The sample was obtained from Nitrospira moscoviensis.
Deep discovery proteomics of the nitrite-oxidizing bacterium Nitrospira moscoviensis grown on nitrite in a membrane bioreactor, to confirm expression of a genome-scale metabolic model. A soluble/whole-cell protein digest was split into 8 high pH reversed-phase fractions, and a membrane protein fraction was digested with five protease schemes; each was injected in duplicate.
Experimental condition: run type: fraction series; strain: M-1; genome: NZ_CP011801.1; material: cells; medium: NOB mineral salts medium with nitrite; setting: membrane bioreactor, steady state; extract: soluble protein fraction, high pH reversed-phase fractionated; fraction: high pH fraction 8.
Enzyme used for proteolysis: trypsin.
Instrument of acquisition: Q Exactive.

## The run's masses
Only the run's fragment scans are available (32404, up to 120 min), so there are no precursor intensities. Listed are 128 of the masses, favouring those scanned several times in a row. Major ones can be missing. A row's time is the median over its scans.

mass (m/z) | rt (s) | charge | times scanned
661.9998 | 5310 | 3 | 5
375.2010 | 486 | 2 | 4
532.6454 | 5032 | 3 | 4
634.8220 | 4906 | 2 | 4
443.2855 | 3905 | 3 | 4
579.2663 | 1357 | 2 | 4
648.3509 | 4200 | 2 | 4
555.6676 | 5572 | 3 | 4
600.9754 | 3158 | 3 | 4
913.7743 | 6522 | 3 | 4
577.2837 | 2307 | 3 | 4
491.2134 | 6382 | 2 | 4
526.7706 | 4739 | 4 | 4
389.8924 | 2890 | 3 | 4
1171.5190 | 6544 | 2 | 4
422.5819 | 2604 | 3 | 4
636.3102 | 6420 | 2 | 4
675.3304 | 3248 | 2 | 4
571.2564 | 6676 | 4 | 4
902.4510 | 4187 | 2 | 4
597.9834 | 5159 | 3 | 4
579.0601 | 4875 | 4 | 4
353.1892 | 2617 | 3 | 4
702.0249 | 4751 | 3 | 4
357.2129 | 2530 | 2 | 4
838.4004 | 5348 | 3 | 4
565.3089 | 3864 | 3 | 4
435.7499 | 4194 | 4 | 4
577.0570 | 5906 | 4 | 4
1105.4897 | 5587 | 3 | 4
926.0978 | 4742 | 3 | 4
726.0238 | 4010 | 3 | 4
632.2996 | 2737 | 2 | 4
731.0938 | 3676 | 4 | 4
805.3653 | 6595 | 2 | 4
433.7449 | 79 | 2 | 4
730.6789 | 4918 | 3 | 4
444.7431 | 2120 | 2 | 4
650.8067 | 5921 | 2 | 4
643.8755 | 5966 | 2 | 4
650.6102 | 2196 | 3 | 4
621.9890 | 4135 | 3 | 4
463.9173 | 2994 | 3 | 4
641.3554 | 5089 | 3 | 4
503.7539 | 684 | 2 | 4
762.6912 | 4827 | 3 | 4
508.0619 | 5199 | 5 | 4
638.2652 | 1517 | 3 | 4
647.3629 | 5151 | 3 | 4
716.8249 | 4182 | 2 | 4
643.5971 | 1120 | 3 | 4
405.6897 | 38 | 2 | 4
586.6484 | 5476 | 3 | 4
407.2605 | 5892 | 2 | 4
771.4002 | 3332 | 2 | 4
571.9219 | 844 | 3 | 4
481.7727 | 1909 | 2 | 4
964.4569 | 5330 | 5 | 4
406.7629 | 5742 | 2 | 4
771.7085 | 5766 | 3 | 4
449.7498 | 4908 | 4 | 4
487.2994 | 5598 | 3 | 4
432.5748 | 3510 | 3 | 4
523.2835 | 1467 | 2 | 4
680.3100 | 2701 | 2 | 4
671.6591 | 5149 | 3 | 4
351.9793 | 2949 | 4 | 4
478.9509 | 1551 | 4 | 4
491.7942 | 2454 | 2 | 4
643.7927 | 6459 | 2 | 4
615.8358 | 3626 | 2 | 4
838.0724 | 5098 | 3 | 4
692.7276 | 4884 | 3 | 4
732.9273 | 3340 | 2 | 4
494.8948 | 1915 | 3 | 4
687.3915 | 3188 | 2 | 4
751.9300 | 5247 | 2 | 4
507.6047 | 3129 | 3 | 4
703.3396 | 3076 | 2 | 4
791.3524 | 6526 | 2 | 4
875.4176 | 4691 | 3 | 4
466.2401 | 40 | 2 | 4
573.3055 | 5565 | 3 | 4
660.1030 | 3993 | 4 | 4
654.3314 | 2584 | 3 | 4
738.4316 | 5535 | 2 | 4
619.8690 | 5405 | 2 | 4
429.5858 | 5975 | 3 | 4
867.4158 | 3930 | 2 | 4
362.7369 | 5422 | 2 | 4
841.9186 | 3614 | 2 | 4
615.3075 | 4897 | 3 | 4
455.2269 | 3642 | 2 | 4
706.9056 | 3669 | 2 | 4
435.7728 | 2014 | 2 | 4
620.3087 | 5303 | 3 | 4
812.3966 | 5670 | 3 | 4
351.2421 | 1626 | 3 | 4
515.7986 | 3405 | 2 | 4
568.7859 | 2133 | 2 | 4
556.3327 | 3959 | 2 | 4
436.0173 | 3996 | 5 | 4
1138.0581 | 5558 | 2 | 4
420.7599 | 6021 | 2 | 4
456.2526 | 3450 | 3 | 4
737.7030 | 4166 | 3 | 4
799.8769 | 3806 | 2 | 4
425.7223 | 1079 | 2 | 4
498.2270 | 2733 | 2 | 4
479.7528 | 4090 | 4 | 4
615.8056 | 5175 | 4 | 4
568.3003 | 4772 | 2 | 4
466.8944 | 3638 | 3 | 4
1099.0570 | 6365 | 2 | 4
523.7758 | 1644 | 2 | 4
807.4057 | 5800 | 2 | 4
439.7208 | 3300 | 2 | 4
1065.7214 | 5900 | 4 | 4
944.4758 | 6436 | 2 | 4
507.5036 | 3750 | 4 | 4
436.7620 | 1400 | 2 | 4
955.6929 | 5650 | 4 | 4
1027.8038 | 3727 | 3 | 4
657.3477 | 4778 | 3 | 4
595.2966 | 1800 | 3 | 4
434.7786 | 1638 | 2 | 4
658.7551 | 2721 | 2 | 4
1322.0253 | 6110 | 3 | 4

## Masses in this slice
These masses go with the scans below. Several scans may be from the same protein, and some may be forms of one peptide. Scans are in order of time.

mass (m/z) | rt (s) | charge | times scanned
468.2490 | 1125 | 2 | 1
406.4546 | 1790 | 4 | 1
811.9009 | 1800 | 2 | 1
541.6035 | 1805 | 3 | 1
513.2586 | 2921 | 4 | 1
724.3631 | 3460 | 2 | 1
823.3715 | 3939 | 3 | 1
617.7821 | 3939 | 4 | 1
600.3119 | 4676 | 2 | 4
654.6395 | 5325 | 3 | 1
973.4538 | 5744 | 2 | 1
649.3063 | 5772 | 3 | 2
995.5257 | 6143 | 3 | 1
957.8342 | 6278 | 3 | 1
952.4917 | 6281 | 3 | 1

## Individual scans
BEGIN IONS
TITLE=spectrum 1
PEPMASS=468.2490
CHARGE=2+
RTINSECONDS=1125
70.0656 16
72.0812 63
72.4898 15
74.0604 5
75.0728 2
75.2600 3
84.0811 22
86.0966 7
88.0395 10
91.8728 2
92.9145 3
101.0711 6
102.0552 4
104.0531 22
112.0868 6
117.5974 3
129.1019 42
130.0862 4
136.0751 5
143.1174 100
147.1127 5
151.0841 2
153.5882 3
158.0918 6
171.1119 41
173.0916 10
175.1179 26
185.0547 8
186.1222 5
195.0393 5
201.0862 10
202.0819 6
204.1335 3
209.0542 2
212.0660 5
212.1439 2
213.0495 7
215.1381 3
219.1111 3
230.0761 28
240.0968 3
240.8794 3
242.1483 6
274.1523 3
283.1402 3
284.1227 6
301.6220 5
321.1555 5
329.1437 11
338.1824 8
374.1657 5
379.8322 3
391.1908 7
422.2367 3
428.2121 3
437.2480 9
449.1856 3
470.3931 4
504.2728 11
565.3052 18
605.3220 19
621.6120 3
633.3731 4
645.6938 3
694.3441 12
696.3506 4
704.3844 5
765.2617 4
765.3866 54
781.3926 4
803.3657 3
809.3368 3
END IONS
Ions assigned: a(2) (143.1174), Imm-V (72.0812), y(6) (765.3866), b(2) (171.1119), y(1) (175.1179), y(4) (565.3052), y(5) (694.3441), int AE (201.0862), int AE-CO (173.0916), y(3) (437.2480), y(2) (338.1824), Imm-Q (101.0711), y(1)-NH3 (158.0918), Imm-R-NH3 (112.0868), b(3) (242.1483), Imm-Y (136.0751), y(2)-NH3 (321.1555), Imm-E (102.0552), int VAEQ (428.2121)
Possible sequences:
1) AVAEQVYR: 0.99
From: Putative nitrate ABC transporter, nitrate binding protein NrtA (NITMOv2_1271, A0A0K2GA00)
Probable second peptide in the scan: DNVTLSER, charge 2, m/z 467.23; its peaks: b(2) (230.0761), b(3) (329.1437), y(3) (391.1908), y(4) (504.2728), y(5) (605.3220), y(6) (704.3844)

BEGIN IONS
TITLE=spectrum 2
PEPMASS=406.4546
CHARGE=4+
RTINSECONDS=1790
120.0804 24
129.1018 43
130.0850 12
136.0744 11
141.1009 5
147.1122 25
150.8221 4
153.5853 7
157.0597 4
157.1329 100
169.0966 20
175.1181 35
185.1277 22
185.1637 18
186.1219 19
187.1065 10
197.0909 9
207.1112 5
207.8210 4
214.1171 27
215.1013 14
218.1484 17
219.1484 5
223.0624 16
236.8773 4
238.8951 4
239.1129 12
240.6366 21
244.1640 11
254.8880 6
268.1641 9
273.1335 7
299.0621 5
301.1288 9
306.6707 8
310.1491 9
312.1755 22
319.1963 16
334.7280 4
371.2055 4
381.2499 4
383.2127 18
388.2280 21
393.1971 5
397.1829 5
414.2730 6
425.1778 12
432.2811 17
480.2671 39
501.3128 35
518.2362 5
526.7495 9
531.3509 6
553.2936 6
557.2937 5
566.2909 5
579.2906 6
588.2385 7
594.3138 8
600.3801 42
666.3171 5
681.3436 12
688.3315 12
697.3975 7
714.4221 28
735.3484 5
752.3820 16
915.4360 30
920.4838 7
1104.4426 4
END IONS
Ions assigned: a(2) (157.1329), y(4) (480.2671), y(1) (175.1181), y(8) (915.4360), b(2) (185.1277), y(2) (312.1755), y(4)^2 (240.6366), y(3) (383.2127), y(7) (752.3820), int DATH (425.1778), y(6) (681.3436), Imm-Y (136.0744), y(9)^2 (526.7495), int ATH (310.1491), y(5) (594.3138), b(6)-H2O (553.2936), y(7)-NH3 (735.3484), y(9)-NH3^2 (518.2362)
Possible sequences:
1) AIVDATHYASNPAHR: 0.99
From: Putative nitrate ABC transporter, nitrate binding protein NrtA (NITMOv2_1271, A0A0K2GA00)
Probable second peptide in the scan: LGKEEMVLTAK, charge 3, m/z 406.90; its peaks: y(1) (147.1122), y(2) (218.1484), y(3) (319.1963), y(4) (432.2811), y(5) (531.3509), b(5) (557.2937), b(6) (688.3315)

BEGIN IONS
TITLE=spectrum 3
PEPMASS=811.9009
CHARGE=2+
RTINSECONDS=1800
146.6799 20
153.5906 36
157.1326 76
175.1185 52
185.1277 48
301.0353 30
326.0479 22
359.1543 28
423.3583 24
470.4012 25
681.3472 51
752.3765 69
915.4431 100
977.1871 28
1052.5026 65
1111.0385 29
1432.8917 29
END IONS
Same neutral mass as scan 2, in a different charge state and at about the same time. The peaks in common include that scan's b(2), y(1), y(6), y(7) and y(8).
Ions assigned: y(8) (915.4431), a(2) (157.1326), y(7) (752.3765), y(9) (1052.5026), y(1) (175.1185), y(6) (681.3472), b(2) (185.1277)
Possible sequences:
1) AIVDATHYASNPAHR: 0.90
From: Putative nitrate ABC transporter, nitrate binding protein NrtA (NITMOv2_1271, A0A0K2GA00)

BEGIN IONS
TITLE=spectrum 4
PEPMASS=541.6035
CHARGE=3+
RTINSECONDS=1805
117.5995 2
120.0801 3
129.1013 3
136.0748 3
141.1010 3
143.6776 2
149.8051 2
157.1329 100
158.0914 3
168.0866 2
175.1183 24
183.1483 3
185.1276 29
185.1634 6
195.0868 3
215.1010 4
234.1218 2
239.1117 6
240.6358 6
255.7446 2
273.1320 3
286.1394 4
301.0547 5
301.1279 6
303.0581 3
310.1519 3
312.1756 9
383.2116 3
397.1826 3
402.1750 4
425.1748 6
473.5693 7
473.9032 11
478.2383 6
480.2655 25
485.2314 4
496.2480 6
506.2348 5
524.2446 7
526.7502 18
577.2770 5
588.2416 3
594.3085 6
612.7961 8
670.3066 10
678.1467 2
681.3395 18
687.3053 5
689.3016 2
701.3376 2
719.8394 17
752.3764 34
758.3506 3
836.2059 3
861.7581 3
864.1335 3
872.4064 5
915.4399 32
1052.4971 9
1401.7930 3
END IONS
The same neutral mass as scan 2, at another charge and at about the same time. Shared peaks include that scan's y(3), y(4), y(4)^2, y(5), y(6), y(7), y(8) and y(9)^2.
Ions assigned: a(2) (157.1329), y(7) (752.3764), y(8) (915.4399), b(2) (185.1276), y(4) (480.2655), y(1) (175.1183), y(6) (681.3395), y(9)^2 (526.7502), y(13)^2 (719.8394), y(12)^2 (670.3066), y(9) (1052.4971), y(2) (312.1756), y(11)^2 (612.7961), y(4)^2 (240.6358), y(5) (594.3085), int TH (239.1117), int HY (301.1279), int DATH (425.1748), y(10)^2 (577.2770), int VD (215.1010), int VDA (286.1394), int THY (402.1750), int HY-CO (273.1320), int ATH (310.1519), y(1)-NH3 (158.0914), y(3) (383.2116), Imm-Y (136.0748)
Possible sequences:
1) AIVDATHYASNPAHR: 0.99
From: Putative nitrate ABC transporter, nitrate binding protein NrtA (NITMOv2_1271, A0A0K2GA00)

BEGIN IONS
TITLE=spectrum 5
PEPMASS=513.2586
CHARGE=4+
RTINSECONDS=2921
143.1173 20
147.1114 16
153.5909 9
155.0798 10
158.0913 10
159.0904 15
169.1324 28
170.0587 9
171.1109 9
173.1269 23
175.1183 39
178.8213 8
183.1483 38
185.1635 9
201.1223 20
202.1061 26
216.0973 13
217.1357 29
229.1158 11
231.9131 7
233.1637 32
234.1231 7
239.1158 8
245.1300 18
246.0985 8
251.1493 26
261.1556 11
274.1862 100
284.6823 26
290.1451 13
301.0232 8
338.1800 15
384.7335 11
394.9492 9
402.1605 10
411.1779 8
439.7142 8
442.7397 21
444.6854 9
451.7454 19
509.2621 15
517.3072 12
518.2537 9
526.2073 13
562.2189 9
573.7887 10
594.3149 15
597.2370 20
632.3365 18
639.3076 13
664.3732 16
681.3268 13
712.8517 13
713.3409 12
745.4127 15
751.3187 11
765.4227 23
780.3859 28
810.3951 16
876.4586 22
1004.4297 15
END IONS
Ions assigned: no ion series assigned
Possible sequences: no reliable match

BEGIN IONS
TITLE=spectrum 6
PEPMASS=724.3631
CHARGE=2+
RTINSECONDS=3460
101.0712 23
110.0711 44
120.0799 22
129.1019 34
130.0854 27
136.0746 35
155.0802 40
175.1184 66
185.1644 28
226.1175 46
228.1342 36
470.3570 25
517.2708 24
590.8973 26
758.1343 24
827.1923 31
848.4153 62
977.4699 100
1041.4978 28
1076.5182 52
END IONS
Ions assigned: y(8) (977.4699), y(1) (175.1184), y(7) (848.4153), b(3)-H2O (226.1175), y(4) (517.2708), Imm-Q (101.0712)
Possible sequences:
1) GSVQVESLMNVER: 0.90
From: Anthranilate synthase component 1 (trpE, A0A0K2GCN8)

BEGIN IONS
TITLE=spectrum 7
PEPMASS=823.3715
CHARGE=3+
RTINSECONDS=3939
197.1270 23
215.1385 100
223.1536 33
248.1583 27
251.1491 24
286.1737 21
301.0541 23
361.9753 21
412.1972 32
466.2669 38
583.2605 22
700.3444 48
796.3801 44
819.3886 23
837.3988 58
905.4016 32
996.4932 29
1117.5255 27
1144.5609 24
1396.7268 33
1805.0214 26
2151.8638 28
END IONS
Ions assigned: a(2) (215.1385), b(6) (837.3988), b(5) (700.3444), y(7) (796.3801), y(4) (466.2669), y(9) (996.4932), y(2) (248.1583), b(6)-H2O (819.3886)
Possible sequences:
1) EIWDRHPC[Carbamidomethyl]C[Carbamidomethyl]AFTVSQDFATK: 0.90
From: Putative nitrate ABC transporter, nitrate binding protein NrtA (NITMOv2_1271, A0A0K2GA00)

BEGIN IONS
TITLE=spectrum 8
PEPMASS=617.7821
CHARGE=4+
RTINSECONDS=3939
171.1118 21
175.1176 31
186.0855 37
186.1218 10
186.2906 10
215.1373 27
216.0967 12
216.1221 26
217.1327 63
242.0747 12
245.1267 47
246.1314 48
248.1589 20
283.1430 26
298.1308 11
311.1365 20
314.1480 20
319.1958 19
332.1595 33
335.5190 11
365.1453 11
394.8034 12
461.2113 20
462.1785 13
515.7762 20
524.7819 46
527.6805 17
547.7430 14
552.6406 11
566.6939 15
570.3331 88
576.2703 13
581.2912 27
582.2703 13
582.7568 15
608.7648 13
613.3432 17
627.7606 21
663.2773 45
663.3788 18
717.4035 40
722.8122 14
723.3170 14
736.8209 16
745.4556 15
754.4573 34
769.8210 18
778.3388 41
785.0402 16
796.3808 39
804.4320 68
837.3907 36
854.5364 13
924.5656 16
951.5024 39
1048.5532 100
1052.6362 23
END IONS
Same neutral mass as scan 7, in a different charge state and at about the same time. Shared peaks include scan 7's b(6), y(2) and y(7).
Ions assigned: b(10)^2 (663.2773), b(12)-H2O^2 (778.3388), y(7) (796.3808), b(6) (837.3907), y(5) (581.2912), a(2) (215.1373), b(9)^2 (627.7606), y(2) (248.1589), y(3) (319.1958), b(11)^2 (736.8209), b(8)^2 (547.7430)
Possible sequences:
1) EIWDRHPC[Carbamidomethyl]C[Carbamidomethyl]AFTVSQDFATK: 0.90
From: Putative nitrate ABC transporter, nitrate binding protein NrtA (NITMOv2_1271, A0A0K2GA00)

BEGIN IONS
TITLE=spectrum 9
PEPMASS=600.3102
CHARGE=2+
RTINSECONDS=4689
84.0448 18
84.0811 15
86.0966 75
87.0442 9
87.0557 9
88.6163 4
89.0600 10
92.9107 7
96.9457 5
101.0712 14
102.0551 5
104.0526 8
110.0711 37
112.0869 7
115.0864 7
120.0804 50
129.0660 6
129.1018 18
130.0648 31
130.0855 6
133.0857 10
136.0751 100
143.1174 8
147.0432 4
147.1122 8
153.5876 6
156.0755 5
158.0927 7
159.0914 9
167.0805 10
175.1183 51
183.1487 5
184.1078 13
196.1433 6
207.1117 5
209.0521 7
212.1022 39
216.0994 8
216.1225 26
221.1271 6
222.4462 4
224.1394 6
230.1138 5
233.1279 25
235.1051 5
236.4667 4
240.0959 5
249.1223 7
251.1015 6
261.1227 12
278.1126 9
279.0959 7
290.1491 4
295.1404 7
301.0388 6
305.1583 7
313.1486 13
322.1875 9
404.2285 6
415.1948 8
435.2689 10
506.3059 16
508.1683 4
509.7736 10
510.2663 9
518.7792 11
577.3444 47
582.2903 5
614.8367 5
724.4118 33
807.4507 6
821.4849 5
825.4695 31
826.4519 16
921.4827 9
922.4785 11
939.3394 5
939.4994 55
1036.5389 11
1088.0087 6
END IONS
Ions assigned: Imm-Y (136.0751), Imm-L/I (86.0966), y(8) (939.4994), y(1) (175.1183), Imm-F (120.0804), y(5) (577.3444), int PN (212.1022), y(6) (724.4118), a(2) (233.1279), y(4) (506.3059), int PN-CO (184.1078), int PNT (313.1486), b(2) (261.1227), y(8)-NH3 (922.4785), y(9)^2 (518.7792), y(3) (435.2689), y(9)-H2O^2 (509.7736), y(9)-NH3^2 (510.2663), y(8)-H2O (921.4827), Imm-N (87.0557), y(2) (322.1875), Imm-R-NH3 (112.0869), int TF (249.1223), y(1)-NH3 (158.0927), y(2)-NH3 (305.1583), int PNT-H2O (295.1404), int TF-CO (221.1271), y(7)-H2O (807.4507), y(7)-H2O^2 (404.2285), int FAA (290.1491)
Possible sequences:
1) YPNTFAALFR: 0.99
From: Putative nitrate ABC transporter, nitrate binding protein NrtA (NITMOv2_1271, A0A0K2GA00)

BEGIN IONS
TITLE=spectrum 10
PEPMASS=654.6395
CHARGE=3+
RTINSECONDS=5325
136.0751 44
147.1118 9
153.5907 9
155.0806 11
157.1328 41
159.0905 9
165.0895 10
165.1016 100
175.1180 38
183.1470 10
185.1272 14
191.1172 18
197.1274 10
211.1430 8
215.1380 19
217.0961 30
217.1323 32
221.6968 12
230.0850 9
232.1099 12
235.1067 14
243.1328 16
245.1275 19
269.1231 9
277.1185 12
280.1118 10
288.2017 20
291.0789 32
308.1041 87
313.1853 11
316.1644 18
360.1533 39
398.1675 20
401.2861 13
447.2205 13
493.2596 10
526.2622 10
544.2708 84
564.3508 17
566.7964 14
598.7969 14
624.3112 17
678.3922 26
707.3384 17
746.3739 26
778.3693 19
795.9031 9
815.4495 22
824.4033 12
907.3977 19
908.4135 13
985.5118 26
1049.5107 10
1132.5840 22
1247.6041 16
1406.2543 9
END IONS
Ions assigned: b(2) (308.1041), Imm-Y (136.0751), int PFD (360.1533), y(1) (175.1180), y(5) (678.3922), y(8)-CH4SO (985.5118), y(12)-CH4SO^2 (746.3739), y(9)-CH4SO (1132.5840), y(6) (815.4495), y(2) (288.2017), y(12)^2 (778.3693), y(4) (564.3508), y(9)^2 (598.7969), y(9)-CH4SO^2 (566.7964), y(3) (401.2861), y(8) (1049.5107), a(2) (280.1118)
Possible sequences:
1) FC[Carbamidomethyl]VPFDFSM[Oxidation]HNYLLR: 0.99
From: Putative nitrate ABC transporter, nitrate binding protein NrtA (NITMOv2_1271, A0A0K2GA00)

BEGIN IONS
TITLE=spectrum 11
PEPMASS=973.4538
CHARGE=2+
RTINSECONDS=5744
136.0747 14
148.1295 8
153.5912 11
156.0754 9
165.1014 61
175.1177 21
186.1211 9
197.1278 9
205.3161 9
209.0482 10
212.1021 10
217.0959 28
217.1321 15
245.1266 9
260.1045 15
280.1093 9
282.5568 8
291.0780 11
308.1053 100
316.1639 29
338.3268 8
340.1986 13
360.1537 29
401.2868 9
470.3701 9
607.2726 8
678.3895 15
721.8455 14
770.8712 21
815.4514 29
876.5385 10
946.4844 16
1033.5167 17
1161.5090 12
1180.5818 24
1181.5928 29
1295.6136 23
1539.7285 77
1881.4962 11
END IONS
Against scan 10, this peptide measures about 16.00 Da lighter. The peaks in common include scan 10's b(2), y(1), y(3), y(5) and y(6). Shifted by that mass: scan 10's y(8) to 1033.5167.
Ions assigned: b(2) (308.1053), y(12) (1539.7285), int PFD (360.1537), y(9) 13C (1181.5928), y(6) (815.4514), y(9) (1180.5818), y(10) (1295.6136), y(1) (175.1177), y(8) (1033.5167), y(7) (946.4844), int C[Carbamidomethyl]V (260.1045), int PF-CO (217.1321), y(5) (678.3895), y(11)^2 (721.8455), Imm-Y (136.0747), y(3) (401.2868), a(2) (280.1093), int PF (245.1266), int VP (197.1278)
Possible sequences:
1) FC[Carbamidomethyl]VPFDFSMHNYLLR: 0.99
From: Putative nitrate ABC transporter, nitrate binding protein NrtA (NITMOv2_1271, A0A0K2GA00)

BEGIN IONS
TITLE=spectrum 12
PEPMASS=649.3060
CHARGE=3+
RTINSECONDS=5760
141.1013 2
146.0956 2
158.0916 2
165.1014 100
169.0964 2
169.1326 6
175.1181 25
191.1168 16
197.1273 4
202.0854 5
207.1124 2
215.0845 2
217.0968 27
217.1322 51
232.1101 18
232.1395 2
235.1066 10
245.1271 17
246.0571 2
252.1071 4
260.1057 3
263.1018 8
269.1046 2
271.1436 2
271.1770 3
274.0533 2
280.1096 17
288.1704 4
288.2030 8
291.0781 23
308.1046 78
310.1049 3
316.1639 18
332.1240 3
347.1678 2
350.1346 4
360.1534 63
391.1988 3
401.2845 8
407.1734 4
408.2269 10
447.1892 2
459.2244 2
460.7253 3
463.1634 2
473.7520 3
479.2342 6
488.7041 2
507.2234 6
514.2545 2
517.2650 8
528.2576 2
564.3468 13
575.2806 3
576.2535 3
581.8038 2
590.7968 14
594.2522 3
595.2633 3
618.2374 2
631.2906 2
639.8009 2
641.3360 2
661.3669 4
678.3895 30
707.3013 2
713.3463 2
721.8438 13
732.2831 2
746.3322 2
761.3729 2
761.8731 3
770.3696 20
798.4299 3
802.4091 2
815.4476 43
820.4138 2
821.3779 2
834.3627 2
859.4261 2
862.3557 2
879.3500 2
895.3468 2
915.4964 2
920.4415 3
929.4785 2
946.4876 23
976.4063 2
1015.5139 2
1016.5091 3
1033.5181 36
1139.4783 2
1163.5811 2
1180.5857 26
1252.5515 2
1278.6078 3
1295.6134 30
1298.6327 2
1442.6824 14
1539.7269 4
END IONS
Same neutral mass as scan 11, in a different charge state and at about the same time. The peaks in common include that scan's y(5), y(6), y(7), y(8), y(9), y(10), y(11)^2 and y(12).
Ions assigned: b(2) (308.1046), int PFD (360.1534), int PF-CO (217.1322), y(6) (815.4476), y(8) (1033.5181), y(10) (1295.6134), y(5) (678.3895), int FS-H2O (217.0968), y(9) (1180.5857), y(1) (175.1181), y(7) (946.4876), y(12)^2 (770.3696), int C[Carbamidomethyl]V-CO (232.1101), a(2) (280.1096), int PF (245.1271), y(11) (1442.6824), y(9)^2 (590.7968), y(4) (564.3468), y(11)^2 (721.8438), y(6)^2 (408.2269), int FS (235.1066), y(3) (401.2845), y(2) (288.2030), y(8)^2 (517.2650), int FD (263.1018), int VP-CO (169.1326), int PFDF (507.2234), int HN (252.1071), int VP (197.1273), y(12) (1539.7269), int DFS (350.1346), b(3) (407.1734), y(5)-NH3 (661.3669), y(2)-NH3 (271.1770), int PFDFS (594.2522), y(7)^2 (473.7520), int DFS-H2O (332.1240), int C[Carbamidomethyl]V (260.1057), y(8)-H2O 13C (1016.5091), y(1)-NH3 (158.0916), y(8)-H2O (1015.5139), int VPFD (459.2244), int HNYL (528.2576), int MH (269.1046), int FS-CO (207.1124), y(10)-NH3^2 (639.8009)
Possible sequences:
1) FC[Carbamidomethyl]VPFDFSMHNYLLR: 0.99
From: Putative nitrate ABC transporter, nitrate binding protein NrtA (NITMOv2_1271, A0A0K2GA00)

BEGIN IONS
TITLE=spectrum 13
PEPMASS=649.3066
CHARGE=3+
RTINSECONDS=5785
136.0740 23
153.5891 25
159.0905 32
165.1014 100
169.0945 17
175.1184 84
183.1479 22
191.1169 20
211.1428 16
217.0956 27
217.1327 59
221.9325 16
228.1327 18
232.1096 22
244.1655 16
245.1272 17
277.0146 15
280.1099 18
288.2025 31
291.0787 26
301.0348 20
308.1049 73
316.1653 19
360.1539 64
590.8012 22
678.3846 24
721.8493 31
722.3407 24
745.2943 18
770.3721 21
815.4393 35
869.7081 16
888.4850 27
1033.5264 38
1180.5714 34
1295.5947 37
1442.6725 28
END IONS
Same precursor as scan 12 and at about the same time. Shared peaks include that scan's y(6), y(8), y(9), y(9)^2, y(10), y(11), y(11)^2 and y(12)^2.
Ions assigned: y(1) (175.1184), b(2) (308.1049), int PFD (360.1539), int PF-CO (217.1327), y(8) (1033.5264), y(10) (1295.5947), y(6) (815.4393), y(9) (1180.5714), y(11)^2 (721.8493), y(2) (288.2025), y(11) (1442.6725), y(5) (678.3846), Imm-Y (136.0740), y(9)^2 (590.8012), y(12)^2 (770.3721), a(2) (280.1099), int PF (245.1272)
Possible sequences:
1) FC[Carbamidomethyl]VPFDFSMHNYLLR: 0.99
From: Putative nitrate ABC transporter, nitrate binding protein NrtA (NITMOv2_1271, A0A0K2GA00)

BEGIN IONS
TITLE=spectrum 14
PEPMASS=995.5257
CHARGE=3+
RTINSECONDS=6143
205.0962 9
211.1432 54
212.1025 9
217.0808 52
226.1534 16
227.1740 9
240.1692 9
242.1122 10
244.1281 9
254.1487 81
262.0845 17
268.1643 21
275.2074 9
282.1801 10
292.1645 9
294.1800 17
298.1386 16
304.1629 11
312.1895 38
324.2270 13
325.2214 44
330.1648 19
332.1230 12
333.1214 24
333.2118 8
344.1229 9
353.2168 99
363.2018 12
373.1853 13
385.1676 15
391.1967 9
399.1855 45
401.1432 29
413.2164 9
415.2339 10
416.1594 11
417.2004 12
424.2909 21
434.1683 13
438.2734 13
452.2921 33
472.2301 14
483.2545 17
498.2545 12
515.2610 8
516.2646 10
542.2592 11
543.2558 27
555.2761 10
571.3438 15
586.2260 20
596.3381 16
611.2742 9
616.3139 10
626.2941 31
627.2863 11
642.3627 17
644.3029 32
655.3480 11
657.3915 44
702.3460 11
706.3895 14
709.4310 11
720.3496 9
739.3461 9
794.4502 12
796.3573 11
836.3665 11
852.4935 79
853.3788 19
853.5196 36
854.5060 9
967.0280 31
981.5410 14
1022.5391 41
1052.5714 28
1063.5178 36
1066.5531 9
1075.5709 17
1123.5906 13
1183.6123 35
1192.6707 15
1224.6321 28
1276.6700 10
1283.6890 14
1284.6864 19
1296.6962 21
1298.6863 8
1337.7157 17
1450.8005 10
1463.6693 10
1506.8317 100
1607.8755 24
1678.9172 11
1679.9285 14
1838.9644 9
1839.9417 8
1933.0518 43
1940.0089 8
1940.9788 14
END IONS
Ions assigned: y(13) (1506.8317), y(7) (852.4935), b(2) (217.0808), b(4)-H2O (399.1855), int PIT (312.1895), y(10) (1183.6123), int PITC[Carbamidomethyl]AT (644.3029), y(9) (1052.5714), int PITC[Carbamidomethyl]A (543.2558), int TC[Carbamidomethyl]A (333.1214), y(14) (1607.8755), y(11) (1296.6962), int PLG (268.1643), b(3) (330.1648), y(19)^2 (1075.5709), int PIT-H2O (294.1800), y(5) (642.3627), int AEP (298.1386), y(15) 13C (1679.9285), int PLGFYK (706.3895), y(23)^2 (1283.6890), y(8) (981.5410), int TC[Carbamidomethyl]AT (434.1683), int IPI (324.2270), y(20)-NH3^2 (1123.5906), y(3) (438.2734), b(4) (417.2004), b(5)-H2O (498.2545), int VGF (304.1629), y(15) (1678.9172), b(7)-H2O (702.3460), int PIIMAE (655.3480), int GFIP (415.2339), b(6)-H2O (555.2761), b(5) (516.2646), y(2) (275.2074), b(7) (720.3496), int SVGF (391.1967), y(16) (1838.9644), y(19)-H2O^2 (1066.5531), int SVG (244.1281), y(17) (1940.0089)
Possible sequences:
1) TDLSVGFIPITC[Carbamidomethyl]ATPIIMAEPLGFYKK picked at isotope +2: 0.99
From: Putative nitrate ABC transporter, nitrate binding protein NrtA (NITMOv2_1271, A0A0K2GA00)

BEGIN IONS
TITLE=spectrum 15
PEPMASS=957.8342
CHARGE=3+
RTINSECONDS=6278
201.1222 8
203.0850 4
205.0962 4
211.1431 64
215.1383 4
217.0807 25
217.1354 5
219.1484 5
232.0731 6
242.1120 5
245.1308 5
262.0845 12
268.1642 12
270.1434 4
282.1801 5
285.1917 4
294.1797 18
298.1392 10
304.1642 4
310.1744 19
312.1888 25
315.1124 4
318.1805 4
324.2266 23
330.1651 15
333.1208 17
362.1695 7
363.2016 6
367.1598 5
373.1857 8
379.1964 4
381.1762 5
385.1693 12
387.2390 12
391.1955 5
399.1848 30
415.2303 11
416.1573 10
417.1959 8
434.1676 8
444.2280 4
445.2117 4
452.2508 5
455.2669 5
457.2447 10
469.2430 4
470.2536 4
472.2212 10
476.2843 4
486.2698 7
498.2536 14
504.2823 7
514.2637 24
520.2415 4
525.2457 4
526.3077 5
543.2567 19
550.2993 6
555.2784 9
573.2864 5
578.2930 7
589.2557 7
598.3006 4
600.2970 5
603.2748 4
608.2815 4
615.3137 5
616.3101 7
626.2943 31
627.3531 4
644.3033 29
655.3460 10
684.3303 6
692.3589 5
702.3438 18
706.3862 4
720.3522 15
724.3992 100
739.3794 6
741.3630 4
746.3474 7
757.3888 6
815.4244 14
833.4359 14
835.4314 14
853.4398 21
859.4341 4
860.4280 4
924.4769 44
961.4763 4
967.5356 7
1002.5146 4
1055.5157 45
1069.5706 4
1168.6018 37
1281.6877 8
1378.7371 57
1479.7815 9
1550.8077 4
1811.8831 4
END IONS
Ions assigned: y(6) (724.3992), int PI (211.1431), y(12) (1378.7371), y(9) (1055.5157), y(8) (924.4769), y(10) (1168.6018), b(4)-H2O (399.1848), int TPI (312.1888), b(2) (217.0807), y(4) (514.2637), int PII (324.2266), y(7) (853.4398), y(2) (310.1744), int TPI-H2O (294.1797), b(7)-H2O (702.3438), int TC[Carbamidomethyl]A (333.1208), b(7) (720.3522), b(3) (330.1651), y(7)-H2O (835.4314), b(5)-H2O (498.2536), b(8) (833.4359), b(8)-H2O (815.4244), int PLG (268.1642), int TC[Carbamidomethyl] (262.0845), int PLGF (415.2303), int PIIMAE (655.3460), int AEP (298.1392), y(3) (457.2447), y(13) (1479.7815), b(6)-H2O (555.2784), int TC[Carbamidomethyl]AT (434.1676), y(11) (1281.6877), int LS (201.1222), b(4) (417.1959), int PLGFY (578.2930), int C[Carbamidomethyl]A (232.0731), int PIIM (455.2669), a(7) (692.3589), int IM-CO (217.1354), b(6) (573.2864), int IM (245.1308), int SVGF (391.1955), y(14) (1550.8077), int GF (205.0962), int MA (203.0850), int TC[Carbamidomethyl]A-H2O (315.1124), int VGF (304.1642), y(5) (627.3531), int IT (215.1383), int GFI (318.1805), int IMAE (445.2117), int ATP (270.1434), y(16) (1811.8831)
Possible sequences:
1) TDLSVGFIP[Oxidation]ITC[Carbamidomethyl]ATPIIMAEPLGFYK picked at isotope +1: 0.90
From: Putative nitrate ABC transporter, nitrate binding protein NrtA (NITMOv2_1271, A0A0K2GA00)

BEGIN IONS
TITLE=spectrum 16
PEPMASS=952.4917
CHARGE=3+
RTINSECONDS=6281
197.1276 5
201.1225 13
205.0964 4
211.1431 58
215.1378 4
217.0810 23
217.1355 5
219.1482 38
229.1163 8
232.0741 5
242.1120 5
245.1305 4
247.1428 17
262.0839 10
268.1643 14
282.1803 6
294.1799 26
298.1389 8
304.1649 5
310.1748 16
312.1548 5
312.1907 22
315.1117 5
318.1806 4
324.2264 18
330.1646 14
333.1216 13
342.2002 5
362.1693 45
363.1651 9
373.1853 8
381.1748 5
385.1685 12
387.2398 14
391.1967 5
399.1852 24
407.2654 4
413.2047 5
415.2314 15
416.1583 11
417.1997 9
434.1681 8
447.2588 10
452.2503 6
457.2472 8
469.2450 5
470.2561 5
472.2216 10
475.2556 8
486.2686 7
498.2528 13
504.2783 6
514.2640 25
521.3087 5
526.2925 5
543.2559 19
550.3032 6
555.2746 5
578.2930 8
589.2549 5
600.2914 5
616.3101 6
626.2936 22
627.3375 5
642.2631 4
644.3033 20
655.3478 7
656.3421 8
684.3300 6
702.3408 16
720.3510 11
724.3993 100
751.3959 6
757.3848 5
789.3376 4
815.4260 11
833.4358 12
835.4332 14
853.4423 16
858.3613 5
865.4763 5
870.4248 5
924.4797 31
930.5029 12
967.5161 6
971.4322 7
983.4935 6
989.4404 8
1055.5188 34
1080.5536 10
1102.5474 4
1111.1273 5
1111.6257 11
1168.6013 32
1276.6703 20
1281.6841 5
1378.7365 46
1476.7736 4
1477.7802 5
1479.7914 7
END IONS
Ions assigned: y(6) (724.3993), y(12) (1378.7365), y(9) (1055.5188), y(10) (1168.6013), y(8) (924.4797), int PIT-H2O (294.1799), y(4) (514.2640), b(4)-H2O (399.1852), b(2) (217.0810), int PIT (312.1907), int PITC[Carbamidomethyl]AT (644.3033), int PITC[Carbamidomethyl]A (543.2559), int IPI (324.2264), y(2) (310.1748), b(7)-H2O (702.3408), y(7) (853.4423), int GFIP (415.2314), int PLG (268.1643), b(3) (330.1646), y(7)-H2O (835.4332), int TC[Carbamidomethyl]A (333.1216), b(5)-H2O (498.2528), b(8) (833.4358), b(7) (720.3510), b(8)-H2O (815.4260), int PITC[Carbamidomethyl] (472.2216), b(4) (417.1997), y(3) (457.2472), int PLGFY (578.2930), int AEP (298.1389), int TC[Carbamidomethyl]AT (434.1681), y(13) (1479.7914), int PIIMAE (655.3478), int VGF (304.1649), y(11) (1281.6841), int TC[Carbamidomethyl]A-H2O (315.1117), int SVGF (391.1967), b(6)-H2O (555.2746), b(3)-H2O (312.1548), int GFI (318.1806)
Possible sequences:
1) TDLSVGFIPITC[Carbamidomethyl]ATPIIMAEPLGFYK picked at isotope +1: 0.99
From: Putative nitrate ABC transporter, nitrate binding protein NrtA (NITMOv2_1271, A0A0K2GA00)

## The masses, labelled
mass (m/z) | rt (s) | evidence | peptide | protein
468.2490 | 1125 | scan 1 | AVAEQVYR | Putative nitrate ABC transporter, nitrate binding protein NrtA (A0A0K2GA00)
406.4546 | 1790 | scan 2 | AIVDATHYASNPAHR | Putative nitrate ABC transporter, nitrate binding protein NrtA (A0A0K2GA00)
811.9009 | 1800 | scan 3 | AIVDATHYASNPAHR | Putative nitrate ABC transporter, nitrate binding protein NrtA (A0A0K2GA00)
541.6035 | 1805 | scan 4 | AIVDATHYASNPAHR | Putative nitrate ABC transporter, nitrate binding protein NrtA (A0A0K2GA00)
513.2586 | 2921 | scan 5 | unknown | -
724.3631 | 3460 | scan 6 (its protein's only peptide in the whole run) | GSVQVESLMNVER | trpE (rests on one peptide)
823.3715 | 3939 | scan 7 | EIWDRHPC[Carbamidomethyl]C[Carbamidomethyl]AFTVSQDFATK | Putative nitrate ABC transporter, nitrate binding protein NrtA (A0A0K2GA00)
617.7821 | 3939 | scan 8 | EIWDRHPC[Carbamidomethyl]C[Carbamidomethyl]AFTVSQDFATK | Putative nitrate ABC transporter, nitrate binding protein NrtA (A0A0K2GA00)
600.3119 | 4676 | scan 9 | YPNTFAALFR | Putative nitrate ABC transporter, nitrate binding protein NrtA (A0A0K2GA00)
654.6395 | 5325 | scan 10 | FC[Carbamidomethyl]VPFDFSM[Oxidation]HNYLLR | Putative nitrate ABC transporter, nitrate binding protein NrtA (A0A0K2GA00)
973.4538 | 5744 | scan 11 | FC[Carbamidomethyl]VPFDFSMHNYLLR | Putative nitrate ABC transporter, nitrate binding protein NrtA (A0A0K2GA00)
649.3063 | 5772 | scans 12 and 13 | FC[Carbamidomethyl]VPFDFSMHNYLLR | Putative nitrate ABC transporter, nitrate binding protein NrtA (A0A0K2GA00)
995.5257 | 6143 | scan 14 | TDLSVGFIPITC[Carbamidomethyl]ATPIIMAEPLGFYKK picked at isotope +2 | Putative nitrate ABC transporter, nitrate binding protein NrtA (A0A0K2GA00)
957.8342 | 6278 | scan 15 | TDLSVGFIP[Oxidation]ITC[Carbamidomethyl]ATPIIMAEPLGFYK picked at isotope +1 | Putative nitrate ABC transporter, nitrate binding protein NrtA (A0A0K2GA00)
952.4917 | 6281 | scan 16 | TDLSVGFIPITC[Carbamidomethyl]ATPIIMAEPLGFYK picked at isotope +1 | Putative nitrate ABC transporter, nitrate binding protein NrtA (A0A0K2GA00)

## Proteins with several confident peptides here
- Scans 1, 2, 3, 4, 7, 8, 9, 10, 11, 12, 13, 14, 15 and 16: 7 peptides of Putative nitrate ABC transporter, nitrate binding protein NrtA (NITMOv2_1271, A0A0K2GA00). These scans cover residues 103-129, 211-225, 285-329 and 403-410 of its 458 residues.